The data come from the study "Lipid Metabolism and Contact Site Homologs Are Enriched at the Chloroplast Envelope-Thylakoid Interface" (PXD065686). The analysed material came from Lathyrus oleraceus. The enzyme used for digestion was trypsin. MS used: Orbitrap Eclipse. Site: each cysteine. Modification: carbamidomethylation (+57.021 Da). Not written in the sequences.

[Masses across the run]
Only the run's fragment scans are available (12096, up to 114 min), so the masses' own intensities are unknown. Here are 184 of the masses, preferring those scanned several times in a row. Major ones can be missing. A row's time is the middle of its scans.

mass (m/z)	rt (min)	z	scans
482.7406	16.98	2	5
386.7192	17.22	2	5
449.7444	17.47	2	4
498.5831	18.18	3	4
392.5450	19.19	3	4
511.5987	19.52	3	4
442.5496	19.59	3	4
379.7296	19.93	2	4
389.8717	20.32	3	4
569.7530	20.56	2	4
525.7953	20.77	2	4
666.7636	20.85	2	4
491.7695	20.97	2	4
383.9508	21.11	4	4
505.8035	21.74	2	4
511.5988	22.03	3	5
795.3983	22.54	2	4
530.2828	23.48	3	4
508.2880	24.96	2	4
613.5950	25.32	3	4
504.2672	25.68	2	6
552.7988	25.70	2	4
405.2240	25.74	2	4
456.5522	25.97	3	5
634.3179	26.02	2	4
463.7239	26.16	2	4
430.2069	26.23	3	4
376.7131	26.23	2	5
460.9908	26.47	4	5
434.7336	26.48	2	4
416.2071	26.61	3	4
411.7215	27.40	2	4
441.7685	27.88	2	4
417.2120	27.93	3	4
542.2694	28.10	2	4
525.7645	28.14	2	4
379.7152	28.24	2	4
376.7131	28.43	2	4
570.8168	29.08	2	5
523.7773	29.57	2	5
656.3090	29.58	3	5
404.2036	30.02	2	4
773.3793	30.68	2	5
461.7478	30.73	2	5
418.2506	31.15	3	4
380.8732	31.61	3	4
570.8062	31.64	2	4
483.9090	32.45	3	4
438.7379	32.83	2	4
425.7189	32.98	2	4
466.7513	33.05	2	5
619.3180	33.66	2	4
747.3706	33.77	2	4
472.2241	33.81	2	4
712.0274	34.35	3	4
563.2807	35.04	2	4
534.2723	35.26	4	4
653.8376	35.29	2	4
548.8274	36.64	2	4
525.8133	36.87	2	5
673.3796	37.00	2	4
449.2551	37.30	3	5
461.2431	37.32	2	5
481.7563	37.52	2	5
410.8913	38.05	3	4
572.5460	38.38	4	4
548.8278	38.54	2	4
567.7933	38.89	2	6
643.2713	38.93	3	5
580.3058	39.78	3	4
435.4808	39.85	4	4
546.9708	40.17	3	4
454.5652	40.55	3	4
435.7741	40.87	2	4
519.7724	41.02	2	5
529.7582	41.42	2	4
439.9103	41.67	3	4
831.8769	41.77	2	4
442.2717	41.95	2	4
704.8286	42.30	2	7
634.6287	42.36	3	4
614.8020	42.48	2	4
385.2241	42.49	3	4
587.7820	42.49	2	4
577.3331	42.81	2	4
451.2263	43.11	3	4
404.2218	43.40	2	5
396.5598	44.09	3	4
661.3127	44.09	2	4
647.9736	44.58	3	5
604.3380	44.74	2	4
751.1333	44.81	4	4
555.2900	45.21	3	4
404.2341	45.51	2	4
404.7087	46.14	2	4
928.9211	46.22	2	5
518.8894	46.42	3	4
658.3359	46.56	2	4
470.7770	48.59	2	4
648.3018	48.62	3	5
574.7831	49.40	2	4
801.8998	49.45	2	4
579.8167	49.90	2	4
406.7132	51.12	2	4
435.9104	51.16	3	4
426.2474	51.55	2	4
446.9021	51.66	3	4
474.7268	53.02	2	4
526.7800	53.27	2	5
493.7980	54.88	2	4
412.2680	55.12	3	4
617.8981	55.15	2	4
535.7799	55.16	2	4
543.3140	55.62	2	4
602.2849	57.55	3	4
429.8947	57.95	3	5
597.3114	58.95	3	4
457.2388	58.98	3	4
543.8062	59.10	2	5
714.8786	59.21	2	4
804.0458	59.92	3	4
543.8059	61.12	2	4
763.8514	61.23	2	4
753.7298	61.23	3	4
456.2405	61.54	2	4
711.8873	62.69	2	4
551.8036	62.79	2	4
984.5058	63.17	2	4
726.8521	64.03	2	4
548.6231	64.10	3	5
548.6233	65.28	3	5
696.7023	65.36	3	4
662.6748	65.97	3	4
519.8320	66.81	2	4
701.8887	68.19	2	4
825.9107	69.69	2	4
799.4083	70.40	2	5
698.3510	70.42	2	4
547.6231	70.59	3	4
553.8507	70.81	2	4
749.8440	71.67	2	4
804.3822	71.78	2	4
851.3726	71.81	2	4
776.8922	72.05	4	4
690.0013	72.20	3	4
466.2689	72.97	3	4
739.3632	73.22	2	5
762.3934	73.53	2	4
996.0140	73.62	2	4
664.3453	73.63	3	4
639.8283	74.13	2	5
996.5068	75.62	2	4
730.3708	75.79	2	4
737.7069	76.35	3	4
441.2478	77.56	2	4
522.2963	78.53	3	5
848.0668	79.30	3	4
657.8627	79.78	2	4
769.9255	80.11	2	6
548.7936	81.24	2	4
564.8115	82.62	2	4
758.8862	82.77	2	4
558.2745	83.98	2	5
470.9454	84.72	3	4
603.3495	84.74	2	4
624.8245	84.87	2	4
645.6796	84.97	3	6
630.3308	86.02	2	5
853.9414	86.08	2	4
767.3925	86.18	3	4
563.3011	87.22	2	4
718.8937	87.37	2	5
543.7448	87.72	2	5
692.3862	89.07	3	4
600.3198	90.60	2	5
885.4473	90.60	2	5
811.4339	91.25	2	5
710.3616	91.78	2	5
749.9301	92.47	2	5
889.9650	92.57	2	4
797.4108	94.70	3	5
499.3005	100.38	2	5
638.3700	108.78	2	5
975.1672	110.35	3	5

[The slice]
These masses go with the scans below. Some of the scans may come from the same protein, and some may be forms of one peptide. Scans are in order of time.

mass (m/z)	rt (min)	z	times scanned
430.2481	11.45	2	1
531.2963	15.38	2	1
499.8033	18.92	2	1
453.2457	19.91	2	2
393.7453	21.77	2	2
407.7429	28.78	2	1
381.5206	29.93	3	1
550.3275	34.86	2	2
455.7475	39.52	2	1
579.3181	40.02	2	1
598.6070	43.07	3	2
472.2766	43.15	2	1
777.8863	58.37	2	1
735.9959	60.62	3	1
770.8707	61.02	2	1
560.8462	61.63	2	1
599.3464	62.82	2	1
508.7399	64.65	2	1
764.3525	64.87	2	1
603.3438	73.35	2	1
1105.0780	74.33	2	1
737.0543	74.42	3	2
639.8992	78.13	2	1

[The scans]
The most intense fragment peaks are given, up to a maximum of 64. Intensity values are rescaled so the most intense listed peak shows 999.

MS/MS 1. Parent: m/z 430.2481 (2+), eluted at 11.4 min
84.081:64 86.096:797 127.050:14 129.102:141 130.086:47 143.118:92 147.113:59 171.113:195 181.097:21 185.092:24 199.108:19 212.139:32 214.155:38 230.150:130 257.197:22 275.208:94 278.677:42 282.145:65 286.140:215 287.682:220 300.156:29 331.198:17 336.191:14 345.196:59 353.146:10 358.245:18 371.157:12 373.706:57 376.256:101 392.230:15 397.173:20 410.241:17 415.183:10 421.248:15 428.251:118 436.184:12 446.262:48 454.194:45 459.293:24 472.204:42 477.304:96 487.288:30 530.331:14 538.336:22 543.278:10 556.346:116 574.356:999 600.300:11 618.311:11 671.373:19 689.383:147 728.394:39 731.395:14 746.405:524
Ion assignments: 147.113 (y1), 275.208 (y2), 376.256 (y3), 477.304 (y4), 574.356 (y5), 287.682 (y5^2), 689.383 (y6), 345.196 (y6^2), 746.405 (y7), 373.706 (y7^2), 171.113 (b2), 286.140 (b3), 129.102 (y1-H2O), 130.086 (y1-NH3), 257.197 (y2-H2O), 358.245 (y3-H2O), 459.293 (y4-H2O), 230.150 (y4-H2O^2), 556.346 (y5-H2O), 278.677 (y5-H2O^2), 671.373 (y6-H2O), 336.191 (y6-H2O^2), 728.394 (y7-H2O), 143.118 (a2), 181.097 (int. PT-H2O), 199.108 (int. PT), 282.145 (int. PTT-H2O), 300.156 (int. PTT), 331.198 (int. TTK), 371.157 (int. GDPT), 415.183 (int. DPTT), 428.251 (int. PTTK), 84.081 (Imm-K-NH3), 86.096 (Imm-L/I)
Ranking:
#1 LGDPTTKK (99%)

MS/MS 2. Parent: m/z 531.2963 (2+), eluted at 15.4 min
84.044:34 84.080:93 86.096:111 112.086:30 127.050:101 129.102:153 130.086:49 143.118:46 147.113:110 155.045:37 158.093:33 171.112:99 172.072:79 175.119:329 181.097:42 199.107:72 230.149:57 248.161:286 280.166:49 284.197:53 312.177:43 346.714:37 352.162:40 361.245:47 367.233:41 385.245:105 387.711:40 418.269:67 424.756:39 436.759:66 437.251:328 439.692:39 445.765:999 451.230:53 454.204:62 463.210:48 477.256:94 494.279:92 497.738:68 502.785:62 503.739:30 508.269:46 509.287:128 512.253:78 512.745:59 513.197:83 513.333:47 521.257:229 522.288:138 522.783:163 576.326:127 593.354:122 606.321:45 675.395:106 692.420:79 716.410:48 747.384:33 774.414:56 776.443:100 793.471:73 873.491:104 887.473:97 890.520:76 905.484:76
Ion assignments: 175.119 (y1), 494.279 (y3), 593.354 (y4), 692.420 (y5), 346.714 (y5^2), 793.471 (y6), 890.520 (y7), 445.765 (y7^2), 502.785 (y8^2), 172.072 (b2), 887.473 (b8), 158.093 (y1-NH3), 477.256 (y3-NH3), 576.326 (y4-NH3), 675.395 (y5-NH3), 776.443 (y6-NH3), 873.491 (y7-NH3), 436.759 (y7-H2O^2), 437.251 (y7-NH3^2), 155.045 (b2-NH3), 352.162 (b4-H2O), 451.230 (b5-H2O), 522.288 (p-H2O^2), 522.783 (p-NH3^2), 171.112 (int. PT-CO), 181.097 (int. PT-H2O), 199.107 (int. PT), 716.410 (int. PTVVYR), 112.086 (Imm-R-NH3)
Ranking:
#1 GNPTVVYRR (99%)

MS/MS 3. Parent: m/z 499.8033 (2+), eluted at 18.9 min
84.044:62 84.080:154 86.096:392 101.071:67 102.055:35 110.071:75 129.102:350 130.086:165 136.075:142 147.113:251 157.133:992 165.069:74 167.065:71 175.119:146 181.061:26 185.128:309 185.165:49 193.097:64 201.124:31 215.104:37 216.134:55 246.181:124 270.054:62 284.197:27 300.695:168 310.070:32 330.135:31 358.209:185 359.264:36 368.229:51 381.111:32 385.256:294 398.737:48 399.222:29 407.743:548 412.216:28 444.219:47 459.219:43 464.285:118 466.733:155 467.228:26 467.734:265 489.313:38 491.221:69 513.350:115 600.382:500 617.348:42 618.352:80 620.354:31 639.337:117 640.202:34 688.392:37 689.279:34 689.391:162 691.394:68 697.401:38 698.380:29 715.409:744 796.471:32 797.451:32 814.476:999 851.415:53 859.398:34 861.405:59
Ion assignments: 175.119 (y1), 385.256 (y3), 513.350 (y4), 600.382 (y5), 300.695 (y5^2), 715.409 (y6), 358.209 (y6^2), 814.476 (y7), 407.743 (y7^2), 464.285 (y8^2), 185.128 (b2), 284.197 (b3), 399.222 (b4), 368.229 (y3-NH3), 697.401 (y6-H2O), 698.380 (y6-NH3), 796.471 (y7-H2O), 797.451 (y7-NH3), 398.737 (y7-H2O^2), 157.133 (a2), 215.104 (int. VD), 216.134 (int. SK), 84.080 (Imm-K-NH3), 86.096 (Imm-L/I)
Ranking:
#1 AIVDSKPIR (99%)

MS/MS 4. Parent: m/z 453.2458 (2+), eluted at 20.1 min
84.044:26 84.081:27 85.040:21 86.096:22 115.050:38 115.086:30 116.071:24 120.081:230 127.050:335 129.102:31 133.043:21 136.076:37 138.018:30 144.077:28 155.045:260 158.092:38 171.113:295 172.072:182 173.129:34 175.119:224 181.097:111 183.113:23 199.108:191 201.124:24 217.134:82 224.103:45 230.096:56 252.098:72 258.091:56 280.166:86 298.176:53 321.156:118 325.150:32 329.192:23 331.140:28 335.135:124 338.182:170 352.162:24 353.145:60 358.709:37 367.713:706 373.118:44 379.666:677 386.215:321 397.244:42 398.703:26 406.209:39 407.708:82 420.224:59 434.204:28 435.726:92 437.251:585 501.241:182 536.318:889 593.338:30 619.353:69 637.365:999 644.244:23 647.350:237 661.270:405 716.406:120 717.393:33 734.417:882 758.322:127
Compared with scan 2, this peptide measures about 156.10 Da lighter. Shared peaks include scan 2's b2 and y1. Shifted by that mass: scan 2's y3 to 338.182 (y2 here), y4 to 437.251 (y3 here), y5 to 536.318 (y4 here), y6 to 637.365 (y5 here), y7 to 734.417 (y6 here).
Ion assignments: 175.119 (y1), 338.182 (y2), 437.251 (y3), 536.318 (y4), 637.365 (y5), 734.417 (y6), 367.713 (y6^2), 172.072 (b2), 158.092 (y1-NH3), 321.156 (y2-NH3), 420.224 (y3-NH3), 619.353 (y5-H2O), 716.406 (y6-H2O), 717.393 (y6-NH3), 358.709 (y6-H2O^2), 155.045 (b2-NH3), 252.098 (b3-NH3), 352.162 (b4-H2O), 353.145 (b4-NH3), 144.077 (a2), 171.113 (int. PT-CO), 173.129 (int. TV-CO), 181.097 (int. PT-H2O), 183.113 (int. TV-H2O), 199.108 (int. PT), 201.124 (int. TV), 280.166 (int. PTV-H2O), 298.176 (int. PTV), 397.244 (int. PTVV), 136.076 (Imm-Y)
Ranking:
#1 GNPTVVYR (99%)

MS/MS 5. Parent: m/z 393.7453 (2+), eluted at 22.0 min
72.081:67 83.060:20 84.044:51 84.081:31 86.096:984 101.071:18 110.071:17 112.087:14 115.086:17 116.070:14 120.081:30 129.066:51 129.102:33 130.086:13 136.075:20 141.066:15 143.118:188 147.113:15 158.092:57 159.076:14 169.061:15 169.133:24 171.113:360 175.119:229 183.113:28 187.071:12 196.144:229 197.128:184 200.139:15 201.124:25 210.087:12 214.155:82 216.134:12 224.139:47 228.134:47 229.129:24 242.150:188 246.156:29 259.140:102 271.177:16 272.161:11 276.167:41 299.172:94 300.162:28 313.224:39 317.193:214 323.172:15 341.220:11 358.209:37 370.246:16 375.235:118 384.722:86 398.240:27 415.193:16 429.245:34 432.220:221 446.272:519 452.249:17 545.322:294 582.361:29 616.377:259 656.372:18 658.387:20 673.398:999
Ion assignments: 175.119 (y1), 276.167 (y2), 375.235 (y3), 446.272 (y4), 616.377 (y6), 673.398 (y7), 171.113 (b2), 242.150 (b3), 341.220 (b4), 158.092 (y1-NH3), 259.140 (y2-NH3), 358.209 (y3-NH3), 429.245 (y4-NH3), 656.372 (y7-NH3), 224.139 (b3-H2O), 143.118 (a2), 214.155 (a3), 313.224 (a4), 101.071 (int. GA-CO), 129.066 (int. GA), 183.113 (int. VT-H2O), 201.124 (int. VT), 228.134 (int. GAV), 272.161 (int. AVT), 299.172 (int. GAVA), 72.081 (Imm-V), 86.096 (Imm-L/I), 112.087 (Imm-R-NH3)
Ranking:
#1 IGAVAVTR (99%)

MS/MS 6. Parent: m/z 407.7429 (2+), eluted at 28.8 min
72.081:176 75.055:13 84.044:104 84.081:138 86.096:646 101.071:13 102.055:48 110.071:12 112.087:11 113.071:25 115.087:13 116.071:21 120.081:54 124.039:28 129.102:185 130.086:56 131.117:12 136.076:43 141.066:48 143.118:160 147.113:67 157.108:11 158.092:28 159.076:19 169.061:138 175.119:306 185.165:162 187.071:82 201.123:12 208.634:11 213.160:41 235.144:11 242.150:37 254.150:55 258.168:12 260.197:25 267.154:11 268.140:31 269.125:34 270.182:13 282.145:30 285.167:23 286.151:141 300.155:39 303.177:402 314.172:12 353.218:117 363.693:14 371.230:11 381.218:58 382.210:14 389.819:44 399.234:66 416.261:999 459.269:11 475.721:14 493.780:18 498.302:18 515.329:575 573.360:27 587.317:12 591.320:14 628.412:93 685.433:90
Ion assignments: 175.119 (y1), 303.177 (y2), 416.261 (y3), 515.329 (y4), 258.168 (y4^2), 628.412 (y5), 685.433 (y6), 187.071 (b2), 300.155 (b3), 157.108 (y1-H2O), 158.092 (y1-NH3), 285.167 (y2-H2O), 286.151 (y2-NH3), 498.302 (y4-NH3), 169.061 (b2-H2O), 282.145 (b3-H2O), 102.055 (a1), 159.076 (a2), 185.165 (int. LV-CO), 213.160 (int. LV), 242.150 (int. IQ), 270.182 (int. GLV), 72.081 (Imm-V), 84.044 (Imm-E-H2O), 86.096 (Imm-L/I), 101.071 (Imm-Q), 112.087 (Imm-R-NH3)
Ranking:
#1 EGLVIQR (99%)

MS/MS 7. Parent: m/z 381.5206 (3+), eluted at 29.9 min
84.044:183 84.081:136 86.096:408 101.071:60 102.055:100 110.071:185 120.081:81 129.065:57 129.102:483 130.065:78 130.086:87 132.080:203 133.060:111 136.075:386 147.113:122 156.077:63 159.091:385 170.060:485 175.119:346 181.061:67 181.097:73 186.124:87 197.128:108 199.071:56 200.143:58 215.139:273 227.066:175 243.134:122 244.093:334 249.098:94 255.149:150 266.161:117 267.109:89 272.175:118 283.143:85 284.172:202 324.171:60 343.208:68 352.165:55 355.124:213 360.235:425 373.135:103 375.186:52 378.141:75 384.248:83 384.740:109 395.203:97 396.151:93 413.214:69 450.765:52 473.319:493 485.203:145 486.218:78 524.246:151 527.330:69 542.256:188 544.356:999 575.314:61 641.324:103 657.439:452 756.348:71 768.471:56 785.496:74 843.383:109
Ion assignments: 147.113 (y1), 284.172 (y2), 413.214 (y3), 542.256 (y4), 641.324 (y5), 756.348 (y6), 843.383 (y7), 129.102 (y1-H2O), 130.086 (y1-NH3), 266.161 (y2-H2O), 395.203 (y3-H2O), 524.246 (y4-H2O), 272.175 (a2), 378.141 (int. EEH-H2O), 396.151 (int. EEH), 84.044 (Imm-E-H2O), 84.081 (Imm-K-NH3), 86.096 (Imm-L/I), 102.055 (Imm-E), 110.071 (Imm-H), 159.091 (Imm-W)
Ranking:
#1 WLSDVEEHK (99%)
Probable second peptide in the scan: LEDQIALGKR (3+), giving 175.119 (y1), 243.134 (b2), 360.235 (y3), 473.319 (y4), 486.218 (b4), 544.356 (y5), 657.439 (y6), 785.496 (y7)

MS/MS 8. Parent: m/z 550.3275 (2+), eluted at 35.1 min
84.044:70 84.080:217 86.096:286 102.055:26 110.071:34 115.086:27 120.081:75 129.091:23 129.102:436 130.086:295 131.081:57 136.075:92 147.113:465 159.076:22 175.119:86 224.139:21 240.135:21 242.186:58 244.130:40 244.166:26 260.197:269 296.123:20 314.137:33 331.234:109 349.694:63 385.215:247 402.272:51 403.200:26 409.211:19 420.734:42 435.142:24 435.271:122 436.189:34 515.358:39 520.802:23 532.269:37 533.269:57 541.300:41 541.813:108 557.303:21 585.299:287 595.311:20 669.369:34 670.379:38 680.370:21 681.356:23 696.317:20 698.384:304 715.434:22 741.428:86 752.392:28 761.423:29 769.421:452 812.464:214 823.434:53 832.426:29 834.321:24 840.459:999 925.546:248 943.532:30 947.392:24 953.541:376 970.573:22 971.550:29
Ion assignments: 147.113 (y1), 260.197 (y2), 331.234 (y3), 402.272 (y4), 515.358 (y5), 715.434 (y7), 585.299 (b5), 698.384 (b6), 349.694 (b6^2), 769.421 (b7), 840.459 (b8), 420.734 (b8^2), 953.541 (b9), 129.102 (y1-H2O), 130.086 (y1-NH3), 242.186 (y2-H2O), 680.370 (b6-H2O), 681.356 (b6-NH3), 752.392 (b7-NH3), 823.434 (b8-NH3), 557.303 (a5), 741.428 (a7), 812.464 (a8), 925.546 (a9), 541.813 (p-NH3^2), 84.044 (Imm-E-H2O), 84.080 (Imm-K-NH3), 86.096 (Imm-L/I), 102.055 (Imm-E)
Ranking:
#1 RVEAEIAALK (99%)

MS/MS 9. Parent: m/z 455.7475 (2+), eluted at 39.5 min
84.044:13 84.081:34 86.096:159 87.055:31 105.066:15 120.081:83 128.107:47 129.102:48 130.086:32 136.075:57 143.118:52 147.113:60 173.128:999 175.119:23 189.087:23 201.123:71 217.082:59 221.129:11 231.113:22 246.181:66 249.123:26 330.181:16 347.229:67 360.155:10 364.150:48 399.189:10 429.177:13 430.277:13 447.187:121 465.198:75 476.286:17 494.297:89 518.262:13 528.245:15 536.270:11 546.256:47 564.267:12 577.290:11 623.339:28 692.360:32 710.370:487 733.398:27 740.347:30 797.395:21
Ion assignments: 147.113 (y1), 246.181 (y2), 347.229 (y3), 494.297 (y4), 623.339 (y5), 710.370 (y6), 201.123 (b2), 564.267 (b5), 129.102 (y1-H2O), 130.086 (y1-NH3), 476.286 (y4-H2O), 692.360 (y6-H2O), 399.189 (b4-H2O), 546.256 (b5-H2O), 173.128 (a2), 536.270 (a5), 189.087 (int. SE-CO), 217.082 (int. SE), 221.129 (int. FT-CO), 231.113 (int. FT-H2O), 249.123 (int. FT), 364.150 (int. SEF), 465.198 (int. SEFT), 84.044 (Imm-E-H2O), 84.081 (Imm-K-NH3), 86.096 (Imm-L/I), 120.081 (Imm-F)
Ranking:
#1 SISEFTVK (99%)

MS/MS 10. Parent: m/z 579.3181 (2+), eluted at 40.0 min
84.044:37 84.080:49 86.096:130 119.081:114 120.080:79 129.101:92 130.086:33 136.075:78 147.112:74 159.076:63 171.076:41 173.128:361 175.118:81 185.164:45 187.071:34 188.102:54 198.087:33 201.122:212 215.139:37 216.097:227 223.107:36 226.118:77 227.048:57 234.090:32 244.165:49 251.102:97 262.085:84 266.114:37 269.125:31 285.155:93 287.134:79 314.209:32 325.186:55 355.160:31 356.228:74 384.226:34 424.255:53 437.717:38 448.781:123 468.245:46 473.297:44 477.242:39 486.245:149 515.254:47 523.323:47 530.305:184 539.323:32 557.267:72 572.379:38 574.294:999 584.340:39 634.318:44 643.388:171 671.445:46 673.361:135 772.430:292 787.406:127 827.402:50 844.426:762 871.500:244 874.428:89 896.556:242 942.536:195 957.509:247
Ion assignments: 175.118 (y1), 477.242 (y4), 574.294 (y5), 673.361 (y6), 787.406 (y7), 844.426 (y8), 957.509 (y9), 201.122 (b2), 314.209 (b3), 584.340 (b6), 557.267 (y5-NH3), 827.402 (y8-NH3), 468.245 (b5-NH3), 173.128 (a2), 188.102 (int. NT-CO), 198.087 (int. NT-H2O), 216.097 (int. NT), 285.155 (int. IGN), 384.226 (int. IGNV), 86.096 (Imm-L/I)
Ranking:
#1 SLIGNVPSNTR (99%)

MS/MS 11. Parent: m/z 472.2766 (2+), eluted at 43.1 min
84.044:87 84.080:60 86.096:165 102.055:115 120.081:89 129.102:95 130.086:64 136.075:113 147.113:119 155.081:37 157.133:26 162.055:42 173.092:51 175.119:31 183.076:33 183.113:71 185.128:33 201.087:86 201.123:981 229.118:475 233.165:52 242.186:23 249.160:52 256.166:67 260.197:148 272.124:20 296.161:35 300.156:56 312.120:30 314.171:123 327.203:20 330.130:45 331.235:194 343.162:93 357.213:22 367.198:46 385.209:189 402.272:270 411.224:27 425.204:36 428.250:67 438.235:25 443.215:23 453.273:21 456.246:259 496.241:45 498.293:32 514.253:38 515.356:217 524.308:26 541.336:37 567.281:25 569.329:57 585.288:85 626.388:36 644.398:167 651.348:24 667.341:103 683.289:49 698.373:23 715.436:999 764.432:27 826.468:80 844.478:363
Compared with scan 8, this peptide measures about 156.10 Da lighter. Recurring here: scan 8's y1, y2, y3, y4, y5 and y7.
Ion assignments: 147.113 (y1), 260.197 (y2), 331.235 (y3), 402.272 (y4), 515.356 (y5), 644.398 (y6), 715.436 (y7), 844.478 (y8), 229.118 (b2), 300.156 (b3), 129.102 (y1-H2O), 130.086 (y1-NH3), 242.186 (y2-H2O), 626.388 (y6-H2O), 826.468 (y8-H2O), 201.123 (a2), 157.133 (int. IA-CO), 173.092 (int. EA-CO), 183.076 (int. EA-H2O), 185.128 (int. IA), 201.087 (int. EA), 256.166 (int. IAA), 296.161 (int. AEI-H2O), 312.120 (int. EAE-H2O), 314.171 (int. AEI), 330.130 (int. EAE), 385.209 (int. AEIA), 443.215 (int. EAEI), 84.044 (Imm-E-H2O), 84.080 (Imm-K-NH3), 86.096 (Imm-L/I), 102.055 (Imm-E)
Ranking:
#1 VEAEIAALK (99%)

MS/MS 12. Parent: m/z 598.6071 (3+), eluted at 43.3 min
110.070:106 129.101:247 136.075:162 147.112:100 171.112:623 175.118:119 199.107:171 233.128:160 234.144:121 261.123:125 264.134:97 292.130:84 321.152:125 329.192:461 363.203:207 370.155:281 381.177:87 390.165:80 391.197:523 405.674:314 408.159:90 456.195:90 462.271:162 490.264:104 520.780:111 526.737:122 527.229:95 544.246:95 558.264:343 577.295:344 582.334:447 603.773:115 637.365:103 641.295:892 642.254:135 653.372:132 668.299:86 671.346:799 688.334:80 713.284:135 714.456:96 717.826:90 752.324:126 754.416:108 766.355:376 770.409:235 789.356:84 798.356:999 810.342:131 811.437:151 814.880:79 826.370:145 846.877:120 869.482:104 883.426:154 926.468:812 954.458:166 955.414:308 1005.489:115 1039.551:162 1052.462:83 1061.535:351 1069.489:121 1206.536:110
Ion assignments: 147.112 (y1), 234.144 (y2), 381.177 (y3), 544.246 (y4), 641.295 (y5), 321.152 (y5^2), 883.426 (y7), 954.458 (y8), 1069.489 (y9), 1206.536 (y10), 603.773 (y10^2), 668.299 (y11^2), 798.356 (y13^2), 846.877 (y14^2), 199.107 (b2), 456.195 (b8^2), 129.101 (y1-H2O), 577.295 (y5-CH4SO), 752.324 (y6-H2O), 1005.489 (y9-CH4SO), 1052.462 (y9-NH3), 526.737 (y9-NH3^2), 766.355 (y13-CH4SO^2), 789.356 (y13-H2O^2), 814.880 (y14-CH4SO^2), 171.112 (a2), 390.165 (int. PYE), 408.159 (int. PYM[+15.9949]), 642.254 (int. PYEHD), 713.284 (int. PYEHDA), 110.070 (Imm-H), 136.075 (Imm-Y)
Ranking:
#1 TPPYEHDALEPYM[+15.9949]SK (99%)

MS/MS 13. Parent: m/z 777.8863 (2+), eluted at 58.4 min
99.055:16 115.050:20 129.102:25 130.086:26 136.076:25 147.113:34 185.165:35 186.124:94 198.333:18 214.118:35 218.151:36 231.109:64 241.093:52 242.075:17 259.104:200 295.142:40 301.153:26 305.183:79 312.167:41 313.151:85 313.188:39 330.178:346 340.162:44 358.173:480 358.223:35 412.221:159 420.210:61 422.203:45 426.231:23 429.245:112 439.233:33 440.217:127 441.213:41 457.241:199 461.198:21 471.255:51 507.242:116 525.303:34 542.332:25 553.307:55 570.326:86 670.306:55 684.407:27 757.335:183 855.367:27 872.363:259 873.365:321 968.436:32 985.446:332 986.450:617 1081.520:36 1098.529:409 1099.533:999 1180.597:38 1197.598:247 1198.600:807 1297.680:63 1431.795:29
Ion assignments: 147.113 (y1), 218.151 (y2), 305.183 (y3), 420.210 (y4), 507.242 (y5), 670.306 (y6), 757.335 (y7), 872.363 (y8), 985.446 (y9), 1098.529 (y10), 1197.598 (y11), 259.104 (b3), 358.173 (b4), 457.241 (b5), 570.326 (b6), 129.102 (y1-H2O), 130.086 (y1-NH3), 241.093 (b3-H2O), 242.075 (b3-NH3), 340.162 (b4-H2O), 439.233 (b5-H2O), 440.217 (b5-NH3), 231.109 (a3), 330.178 (a4), 429.245 (a5), 542.332 (a6), 186.124 (int. NV-CO), 214.118 (int. NV), 301.153 (int. SNV), 313.188 (int. NVV), 136.076 (Imm-Y)
Ranking:
#1 GSNVVILDSYSDSAK (99%)

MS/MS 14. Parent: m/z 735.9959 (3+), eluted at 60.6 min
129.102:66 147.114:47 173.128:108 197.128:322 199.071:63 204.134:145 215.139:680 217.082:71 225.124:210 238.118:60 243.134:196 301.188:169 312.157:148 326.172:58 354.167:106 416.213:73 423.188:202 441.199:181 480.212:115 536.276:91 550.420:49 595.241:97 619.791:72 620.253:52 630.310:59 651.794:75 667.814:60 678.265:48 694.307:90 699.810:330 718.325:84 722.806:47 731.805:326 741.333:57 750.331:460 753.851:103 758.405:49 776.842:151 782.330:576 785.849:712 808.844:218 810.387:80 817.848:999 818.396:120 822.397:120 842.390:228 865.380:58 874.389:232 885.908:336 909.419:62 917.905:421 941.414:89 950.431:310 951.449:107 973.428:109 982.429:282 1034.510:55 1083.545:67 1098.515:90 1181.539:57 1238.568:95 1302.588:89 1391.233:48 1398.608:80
Ion assignments: 147.114 (y1), 204.134 (y2), 480.212 (y4), 595.241 (y5), 694.307 (y6), 822.397 (y7), 951.449 (y8), 1098.515 (y9), 651.794 (y11^2), 731.805 (y12^2), 782.330 (y13^2), 817.848 (y14^2), 874.389 (y15^2), 917.905 (y16^2), 982.429 (y17^2), 243.134 (b2), 129.102 (y1-H2O), 416.213 (y4-CH4SO), 630.310 (y6-CH4SO), 758.405 (y7-CH4SO), 1034.510 (y9-CH4SO), 1238.568 (y11-CH4SO), 619.791 (y11-CH4SO^2), 1398.608 (y12-CH4SO), 699.810 (y12-CH4SO^2), 722.806 (y12-H2O^2), 750.331 (y13-CH4SO^2), 785.849 (y14-CH4SO^2), 808.844 (y14-H2O^2), 842.390 (y15-CH4SO^2), 865.380 (y15-H2O^2), 885.908 (y16-CH4SO^2), 950.431 (y17-CH4SO^2), 973.428 (y17-H2O^2), 225.124 (b2-H2O), 354.167 (b3-H2O), 441.199 (b4-H2O), 215.139 (a2), 199.071 (int. ES-H2O), 217.082 (int. ES)
Ranking:
#1 ELESLATCGM[+15.9949]FEKVDM[+15.9949]EGK (99%)

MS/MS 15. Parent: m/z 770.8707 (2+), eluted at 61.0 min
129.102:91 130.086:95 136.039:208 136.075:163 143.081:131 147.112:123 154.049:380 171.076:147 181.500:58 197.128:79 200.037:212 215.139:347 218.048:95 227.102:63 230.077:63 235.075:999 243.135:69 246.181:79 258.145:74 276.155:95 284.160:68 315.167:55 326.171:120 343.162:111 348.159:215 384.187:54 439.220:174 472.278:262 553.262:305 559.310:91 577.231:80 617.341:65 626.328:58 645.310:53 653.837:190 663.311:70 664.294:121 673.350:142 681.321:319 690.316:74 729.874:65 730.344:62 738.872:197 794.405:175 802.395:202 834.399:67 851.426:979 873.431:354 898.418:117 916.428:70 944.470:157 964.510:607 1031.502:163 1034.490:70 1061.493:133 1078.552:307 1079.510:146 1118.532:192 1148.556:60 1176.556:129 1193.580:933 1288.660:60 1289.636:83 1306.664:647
Ion assignments: 147.112 (y1), 276.155 (y2), 439.220 (y3), 553.262 (y4), 681.321 (y5), 794.405 (y6), 851.426 (y7), 964.510 (y8), 1078.552 (y9), 1193.580 (y10), 1306.664 (y11), 653.837 (y11^2), 235.075 (b2), 348.159 (b3), 577.231 (b5), 690.316 (b6), 129.102 (y1-H2O), 130.086 (y1-NH3), 258.145 (y2-H2O), 663.311 (y5-H2O), 664.294 (y5-NH3), 834.399 (y7-NH3), 1176.556 (y10-NH3), 1288.660 (y11-H2O), 1289.636 (y11-NH3), 171.076 (b2-CH4SO), 284.160 (b3-CH4SO), 738.872 (p-CH4SO^2), 230.077 (int. N[+0.9840]N), 343.162 (int. LN[+0.9840]N), 136.075 (Imm-Y)
Ranking:
#1 SM[+15.9949]LN[+0.9840]NLGLQNYEK (95%)

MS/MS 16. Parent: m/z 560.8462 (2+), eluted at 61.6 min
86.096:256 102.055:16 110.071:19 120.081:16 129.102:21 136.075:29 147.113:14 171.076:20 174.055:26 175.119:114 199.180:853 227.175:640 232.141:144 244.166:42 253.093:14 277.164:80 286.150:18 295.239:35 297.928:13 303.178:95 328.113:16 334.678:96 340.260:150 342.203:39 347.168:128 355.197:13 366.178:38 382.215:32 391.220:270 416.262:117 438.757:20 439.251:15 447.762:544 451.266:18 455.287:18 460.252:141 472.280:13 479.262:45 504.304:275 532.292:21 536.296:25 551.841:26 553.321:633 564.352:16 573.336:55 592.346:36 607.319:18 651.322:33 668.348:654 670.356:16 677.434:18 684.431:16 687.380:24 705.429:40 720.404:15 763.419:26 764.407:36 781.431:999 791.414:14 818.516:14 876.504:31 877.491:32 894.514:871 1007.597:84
Ion assignments: 175.119 (y1), 303.178 (y2), 416.262 (y3), 553.321 (y4), 277.164 (y4^2), 668.348 (y5), 334.678 (y5^2), 781.431 (y6), 391.220 (y6^2), 894.514 (y7), 447.762 (y7^2), 1007.597 (y8), 504.304 (y8^2), 227.175 (b2), 340.260 (b3), 705.429 (b6), 818.516 (b7), 286.150 (y2-NH3), 536.296 (y4-NH3), 651.322 (y5-NH3), 763.419 (y6-H2O), 764.407 (y6-NH3), 382.215 (y6-H2O^2), 876.504 (y7-H2O), 877.491 (y7-NH3), 438.757 (y7-H2O^2), 439.251 (y7-NH3^2), 199.180 (a2), 677.434 (a6), 551.841 (p-H2O^2), 253.093 (int. DH), 342.203 (int. ILD), 366.178 (int. LDH), 455.287 (int. LILD), 479.262 (int. ILDH), 86.096 (Imm-L/I), 110.071 (Imm-H)
Ranking:
#1 LLILDHIQR (99%)

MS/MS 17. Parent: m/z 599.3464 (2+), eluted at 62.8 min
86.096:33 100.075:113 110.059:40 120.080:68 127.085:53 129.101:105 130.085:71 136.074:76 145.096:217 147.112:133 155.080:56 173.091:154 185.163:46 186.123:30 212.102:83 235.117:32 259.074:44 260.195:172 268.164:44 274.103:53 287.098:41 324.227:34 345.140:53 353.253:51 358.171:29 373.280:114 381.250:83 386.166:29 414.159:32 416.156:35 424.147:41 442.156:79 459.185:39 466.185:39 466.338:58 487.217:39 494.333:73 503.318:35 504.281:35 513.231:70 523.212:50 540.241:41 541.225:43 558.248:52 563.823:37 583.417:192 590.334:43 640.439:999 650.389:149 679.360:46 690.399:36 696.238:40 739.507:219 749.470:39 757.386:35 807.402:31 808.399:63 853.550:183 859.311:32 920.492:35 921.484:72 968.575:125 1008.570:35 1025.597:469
Ion assignments: 147.112 (y1), 260.195 (y2), 373.280 (y3), 583.417 (y5), 640.439 (y6), 739.507 (y7), 853.550 (y8), 968.575 (y9), 1025.597 (y10), 563.823 (y11^2), 173.091 (b2), 345.140 (b4), 459.185 (b5), 558.248 (b6), 129.101 (y1-H2O), 130.085 (y1-NH3), 1008.570 (y10-NH3), 155.080 (b2-H2O), 212.102 (b3-H2O), 442.156 (b5-NH3), 540.241 (b6-H2O), 541.225 (b6-NH3), 807.402 (b9-H2O), 920.492 (b10-H2O), 145.096 (a2), 590.334 (p-H2O^2), 268.164 (int. GPL), 274.103 (int. TGD), 287.098 (int. GDN), 324.227 (int. PLL), 381.250 (int. GPLL), 386.166 (int. GDNV), 86.096 (Imm-L/I)
Ranking:
#1 ATGDNVGPLLLK (99%)

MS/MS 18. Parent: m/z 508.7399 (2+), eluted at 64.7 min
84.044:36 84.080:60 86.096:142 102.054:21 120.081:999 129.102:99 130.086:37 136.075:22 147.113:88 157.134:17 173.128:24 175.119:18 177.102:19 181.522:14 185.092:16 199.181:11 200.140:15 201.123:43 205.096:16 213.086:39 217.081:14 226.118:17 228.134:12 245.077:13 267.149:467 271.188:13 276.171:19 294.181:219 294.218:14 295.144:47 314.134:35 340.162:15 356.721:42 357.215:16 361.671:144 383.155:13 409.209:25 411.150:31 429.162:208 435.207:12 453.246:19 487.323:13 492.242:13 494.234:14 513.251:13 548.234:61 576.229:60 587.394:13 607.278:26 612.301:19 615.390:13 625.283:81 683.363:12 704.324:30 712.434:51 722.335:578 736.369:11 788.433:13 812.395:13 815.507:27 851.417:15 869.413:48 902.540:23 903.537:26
Ion assignments: 147.113 (y1), 294.181 (y2), 409.209 (y3), 625.283 (y5), 722.335 (y6), 361.671 (y6^2), 435.207 (y7^2), 295.144 (b2), 129.102 (y1-H2O), 130.086 (y1-NH3), 276.171 (y2-H2O), 492.242 (y4-H2O), 607.278 (y5-H2O), 704.324 (y6-H2O), 267.149 (a2), 185.092 (int. PD-CO), 213.086 (int. PD), 217.081 (int. DT), 314.134 (int. PDT), 429.162 (int. PDTD), 576.229 (int. PDTDF), 84.080 (Imm-K-NH3), 120.081 (Imm-F)
Ranking:
#1 FFPDTDFK (99%)

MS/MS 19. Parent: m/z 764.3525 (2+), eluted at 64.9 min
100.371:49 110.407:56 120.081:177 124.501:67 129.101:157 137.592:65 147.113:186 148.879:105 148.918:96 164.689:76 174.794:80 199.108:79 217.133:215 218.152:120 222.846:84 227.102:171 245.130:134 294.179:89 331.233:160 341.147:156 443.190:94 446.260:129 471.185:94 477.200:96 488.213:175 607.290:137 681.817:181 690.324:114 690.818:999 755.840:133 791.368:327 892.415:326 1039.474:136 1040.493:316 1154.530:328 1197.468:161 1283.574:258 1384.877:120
Ion assignments: no assignments
Ranking: none found
Part of the spectrum fits: FPENFTGCQDLAK (2+), giving 147.113 (y1), 218.152 (y2), 245.130 (b2), 331.233 (y3), 446.260 (y4), 488.213 (b4), 791.368 (y7), 892.415 (y8)

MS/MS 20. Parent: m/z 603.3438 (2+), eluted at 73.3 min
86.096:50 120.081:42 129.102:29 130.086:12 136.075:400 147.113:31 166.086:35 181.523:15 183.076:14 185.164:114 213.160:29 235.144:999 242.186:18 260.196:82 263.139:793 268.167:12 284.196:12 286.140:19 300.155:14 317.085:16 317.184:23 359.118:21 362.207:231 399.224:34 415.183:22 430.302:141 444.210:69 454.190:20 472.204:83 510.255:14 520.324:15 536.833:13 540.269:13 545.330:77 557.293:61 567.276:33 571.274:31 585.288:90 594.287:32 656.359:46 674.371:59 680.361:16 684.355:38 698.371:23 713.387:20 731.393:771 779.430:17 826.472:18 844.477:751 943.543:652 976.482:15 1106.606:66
Ion assignments: 147.113 (y1), 260.196 (y2), 430.302 (y4), 545.330 (y5), 674.371 (y6), 731.393 (y7), 844.477 (y8), 943.543 (y9), 1106.606 (y10), 263.139 (b2), 362.207 (b3), 129.102 (y1-H2O), 130.086 (y1-NH3), 242.186 (y2-H2O), 656.359 (y6-H2O), 713.387 (y7-H2O), 826.472 (y8-H2O), 235.144 (a2), 185.164 (int. VI-CO), 213.160 (int. VI), 284.196 (int. GIL), 286.140 (int. DGI), 300.155 (int. IGE), 359.118 (int. GEDG), 399.224 (int. VIGE), 415.183 (int. IGED), 86.096 (Imm-L/I), 136.075 (Imm-Y)
Ranking:
#1 VYVIGEDGILK (99%)

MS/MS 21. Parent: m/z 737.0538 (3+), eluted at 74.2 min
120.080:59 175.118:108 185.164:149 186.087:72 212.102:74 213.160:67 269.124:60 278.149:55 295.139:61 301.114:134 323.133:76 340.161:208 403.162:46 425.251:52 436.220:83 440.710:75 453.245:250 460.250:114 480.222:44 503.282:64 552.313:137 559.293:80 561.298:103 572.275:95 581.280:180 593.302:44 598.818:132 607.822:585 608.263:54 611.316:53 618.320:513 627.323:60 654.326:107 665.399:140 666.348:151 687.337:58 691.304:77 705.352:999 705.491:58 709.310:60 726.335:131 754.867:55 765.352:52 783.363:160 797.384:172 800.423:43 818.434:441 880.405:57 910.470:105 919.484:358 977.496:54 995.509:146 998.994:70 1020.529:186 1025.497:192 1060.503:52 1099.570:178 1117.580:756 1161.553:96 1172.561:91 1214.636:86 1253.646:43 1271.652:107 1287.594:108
Ion assignments: 175.118 (y1), 460.250 (y4), 561.298 (y5), 618.320 (y6), 705.352 (y7), 818.434 (y8), 919.484 (y9), 1020.529 (y10), 1117.580 (y11), 559.293 (y11^2), 1214.636 (y12), 607.822 (y12^2), 1271.652 (y13), 998.994 (y21^2), 213.160 (b2), 552.313 (b6), 665.399 (b7), 995.509 (b11), 687.337 (y7-H2O), 800.423 (y8-H2O), 1099.570 (y11-H2O), 598.818 (y12-H2O^2), 1253.646 (y13-H2O), 627.323 (y13-H2O^2), 977.496 (b11-H2O), 185.164 (a2), 212.102 (int. PN), 269.124 (int. PNG), 340.161 (int. PNGA), 453.245 (int. PNGAI)
Ranking:
#1 VLPNGAISADGPPTTLSGTGIDR (99%)

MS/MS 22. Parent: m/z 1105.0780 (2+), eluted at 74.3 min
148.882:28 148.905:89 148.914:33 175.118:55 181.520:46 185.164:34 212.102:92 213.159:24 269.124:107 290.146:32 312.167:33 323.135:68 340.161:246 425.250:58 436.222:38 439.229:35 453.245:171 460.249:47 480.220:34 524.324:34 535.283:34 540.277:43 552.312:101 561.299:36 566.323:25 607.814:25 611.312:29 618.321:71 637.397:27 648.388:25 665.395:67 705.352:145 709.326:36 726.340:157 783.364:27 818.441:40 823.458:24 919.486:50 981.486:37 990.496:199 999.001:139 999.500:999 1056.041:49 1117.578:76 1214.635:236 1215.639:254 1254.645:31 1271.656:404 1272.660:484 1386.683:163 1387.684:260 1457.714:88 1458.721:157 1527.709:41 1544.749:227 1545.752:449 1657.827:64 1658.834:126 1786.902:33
Same neutral mass as scan 21, at another charge and at about the same time. Shared peaks include scan 21's y7, y8, y9, y11, y12, y12^2, y13 and y21^2.
Ion assignments: 175.118 (y1), 290.146 (y2), 460.249 (y4), 561.299 (y5), 618.321 (y6), 705.352 (y7), 818.441 (y8), 919.486 (y9), 1117.578 (y11), 1214.635 (y12), 607.814 (y12^2), 1271.656 (y13), 1386.683 (y14), 1457.714 (y15), 1544.749 (y16), 1657.827 (y17), 999.001 (y21^2), 213.159 (b2), 552.312 (b6), 665.395 (b7), 823.458 (b9), 1254.645 (y13-NH3), 1527.709 (y16-NH3), 990.496 (y21-NH3^2), 535.283 (b6-NH3), 1272.660 (b14-H2O), 185.164 (a2), 637.397 (a7), 212.102 (int. PN), 269.124 (int. PNG), 340.161 (int. PNGA), 453.245 (int. PNGAI), 540.277 (int. PNGAIS), 1215.639 (y12 13C), 1387.684 (y14 13C), 1658.834 (y17 13C)
Ranking:
#1 VLPNGAISADGPPTTLSGTGIDR (99%)

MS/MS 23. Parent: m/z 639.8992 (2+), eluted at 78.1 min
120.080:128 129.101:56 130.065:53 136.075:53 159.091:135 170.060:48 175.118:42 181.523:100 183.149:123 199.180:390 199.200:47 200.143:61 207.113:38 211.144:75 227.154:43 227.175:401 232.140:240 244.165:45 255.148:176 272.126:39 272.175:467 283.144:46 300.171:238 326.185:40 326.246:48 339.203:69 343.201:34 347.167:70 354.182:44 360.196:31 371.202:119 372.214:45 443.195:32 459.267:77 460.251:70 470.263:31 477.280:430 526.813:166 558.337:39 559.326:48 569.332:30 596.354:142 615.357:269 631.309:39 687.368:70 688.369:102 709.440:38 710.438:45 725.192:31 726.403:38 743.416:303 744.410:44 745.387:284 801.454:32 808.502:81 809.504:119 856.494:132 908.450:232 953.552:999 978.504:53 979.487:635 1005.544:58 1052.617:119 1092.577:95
Ion assignments: 175.118 (y1), 232.140 (y2), 360.196 (y3), 459.267 (y4), 558.337 (y5), 615.357 (y6), 743.416 (y7), 372.214 (y7^2), 856.494 (y8), 953.552 (y9), 477.280 (y9^2), 1052.617 (y10), 526.813 (y10^2), 227.175 (b2), 326.246 (b3), 199.180 (a2), 183.149 (int. PL-CO), 211.144 (int. PL), 339.203 (int. PLQ)
Ranking:
#1 LIVPLQGVVQGR (99%)

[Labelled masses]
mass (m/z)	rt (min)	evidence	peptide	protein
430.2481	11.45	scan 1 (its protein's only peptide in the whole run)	LGDPTTKK	psbB (rests on one peptide)
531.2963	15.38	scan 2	GNPTVVYRR	TOC75
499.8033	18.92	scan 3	AIVDSKPIR	NusG-like N-terminal domain-containing protein (A0A9D5A1E2)
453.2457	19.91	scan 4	GNPTVVYR	TOC75
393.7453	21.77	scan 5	IGAVAVTR	Outer envelope pore protein 16 (A0A9D4X498)
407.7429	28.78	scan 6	EGLVIQR	Glutathione peroxidase (A0A9D5B1M3)
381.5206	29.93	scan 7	WLSDVEEHK	NAD(P)H-quinone oxidoreductase subunit N, chloroplastic (A0A9D4WTQ9)
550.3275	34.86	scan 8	RVEAEIAALK	Rhodanese domain-containing protein (A0A9D5ARN7)
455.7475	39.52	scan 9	SISEFTVK	Glutathione peroxidase (A0A9D5B1M3)
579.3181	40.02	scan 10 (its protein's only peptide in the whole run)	SLIGNVPSNTR	Band 7 domain-containing protein (A0A9D5AEM3) (rests on one peptide)
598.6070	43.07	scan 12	TPPYEHDALEPYM[+15.9949]SK	superoxide dismutase (A0A9D4WUN8)
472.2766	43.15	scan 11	VEAEIAALK	Rhodanese domain-containing protein (A0A9D5ARN7)
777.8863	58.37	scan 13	GSNVVILDSYSDSAK	Rhodanese domain-containing protein (A0A9D5ARN7)
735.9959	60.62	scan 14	ELESLATCGM[+15.9949]FEKVDM[+15.9949]EGK	TOC75
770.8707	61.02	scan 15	SM[+15.9949]LN[+0.9840]NLGLQNYEK	SAM domain-containing protein (A0A9D4WM32)
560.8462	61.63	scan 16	LLILDHIQR	SAM domain-containing protein (A0A9D4WM32)
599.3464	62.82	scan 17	ATGDNVGPLLLK	Iron-binding zinc finger CDGSH type domain-containing protein (A0A9D5BJR6)
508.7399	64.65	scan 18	FFPDTDFK	NusG-like N-terminal domain-containing protein (A0A9D5A1E2)
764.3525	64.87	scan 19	unknown	-
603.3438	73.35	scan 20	VYVIGEDGILK	phosphoglycolate phosphatase (A0A9D5B3P2)
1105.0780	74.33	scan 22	VLPNGAISADGPPTTLSGTGIDR	TOC75
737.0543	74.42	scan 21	VLPNGAISADGPPTTLSGTGIDR	TOC75
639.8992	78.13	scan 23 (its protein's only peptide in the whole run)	LIVPLQGVVQGR	1-aminocyclopropane-1-carboxylate synthase (A0A9D5GXL2) (rests on one peptide)

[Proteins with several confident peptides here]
- Scans 2, 4, 14, 21 and 22: 4 peptides of Protein TOC75, chloroplastic (TOC75, Q43715). These scans cover residues 203-221, 595-617 and 762-770 of its 809 residues.
- Scans 3 and 18: 2 peptides of NusG-like N-terminal domain-containing protein (KIW84_076627, A0A9D5A1E2). These scans cover residues 125-132 and 250-258 of its 337 residues.
- Scans 6 and 9: 2 peptides of Glutathione peroxidase (KIW84_032241, A0A9D5B1M3). These scans cover residues 11-18 and 143-149 of its 170 residues.
- Scans 8, 11 and 13: 3 peptides of Rhodanese domain-containing protein (KIW84_041506, A0A9D5ARN7). These scans cover residues 282-291 and 301-315 of its 389 residues.
- Scans 15 and 16: 2 peptides of SAM domain-containing protein (KIW84_052208, A0A9D4WM32). These scans cover residues 204-216 and 247-255 of its 270 residues.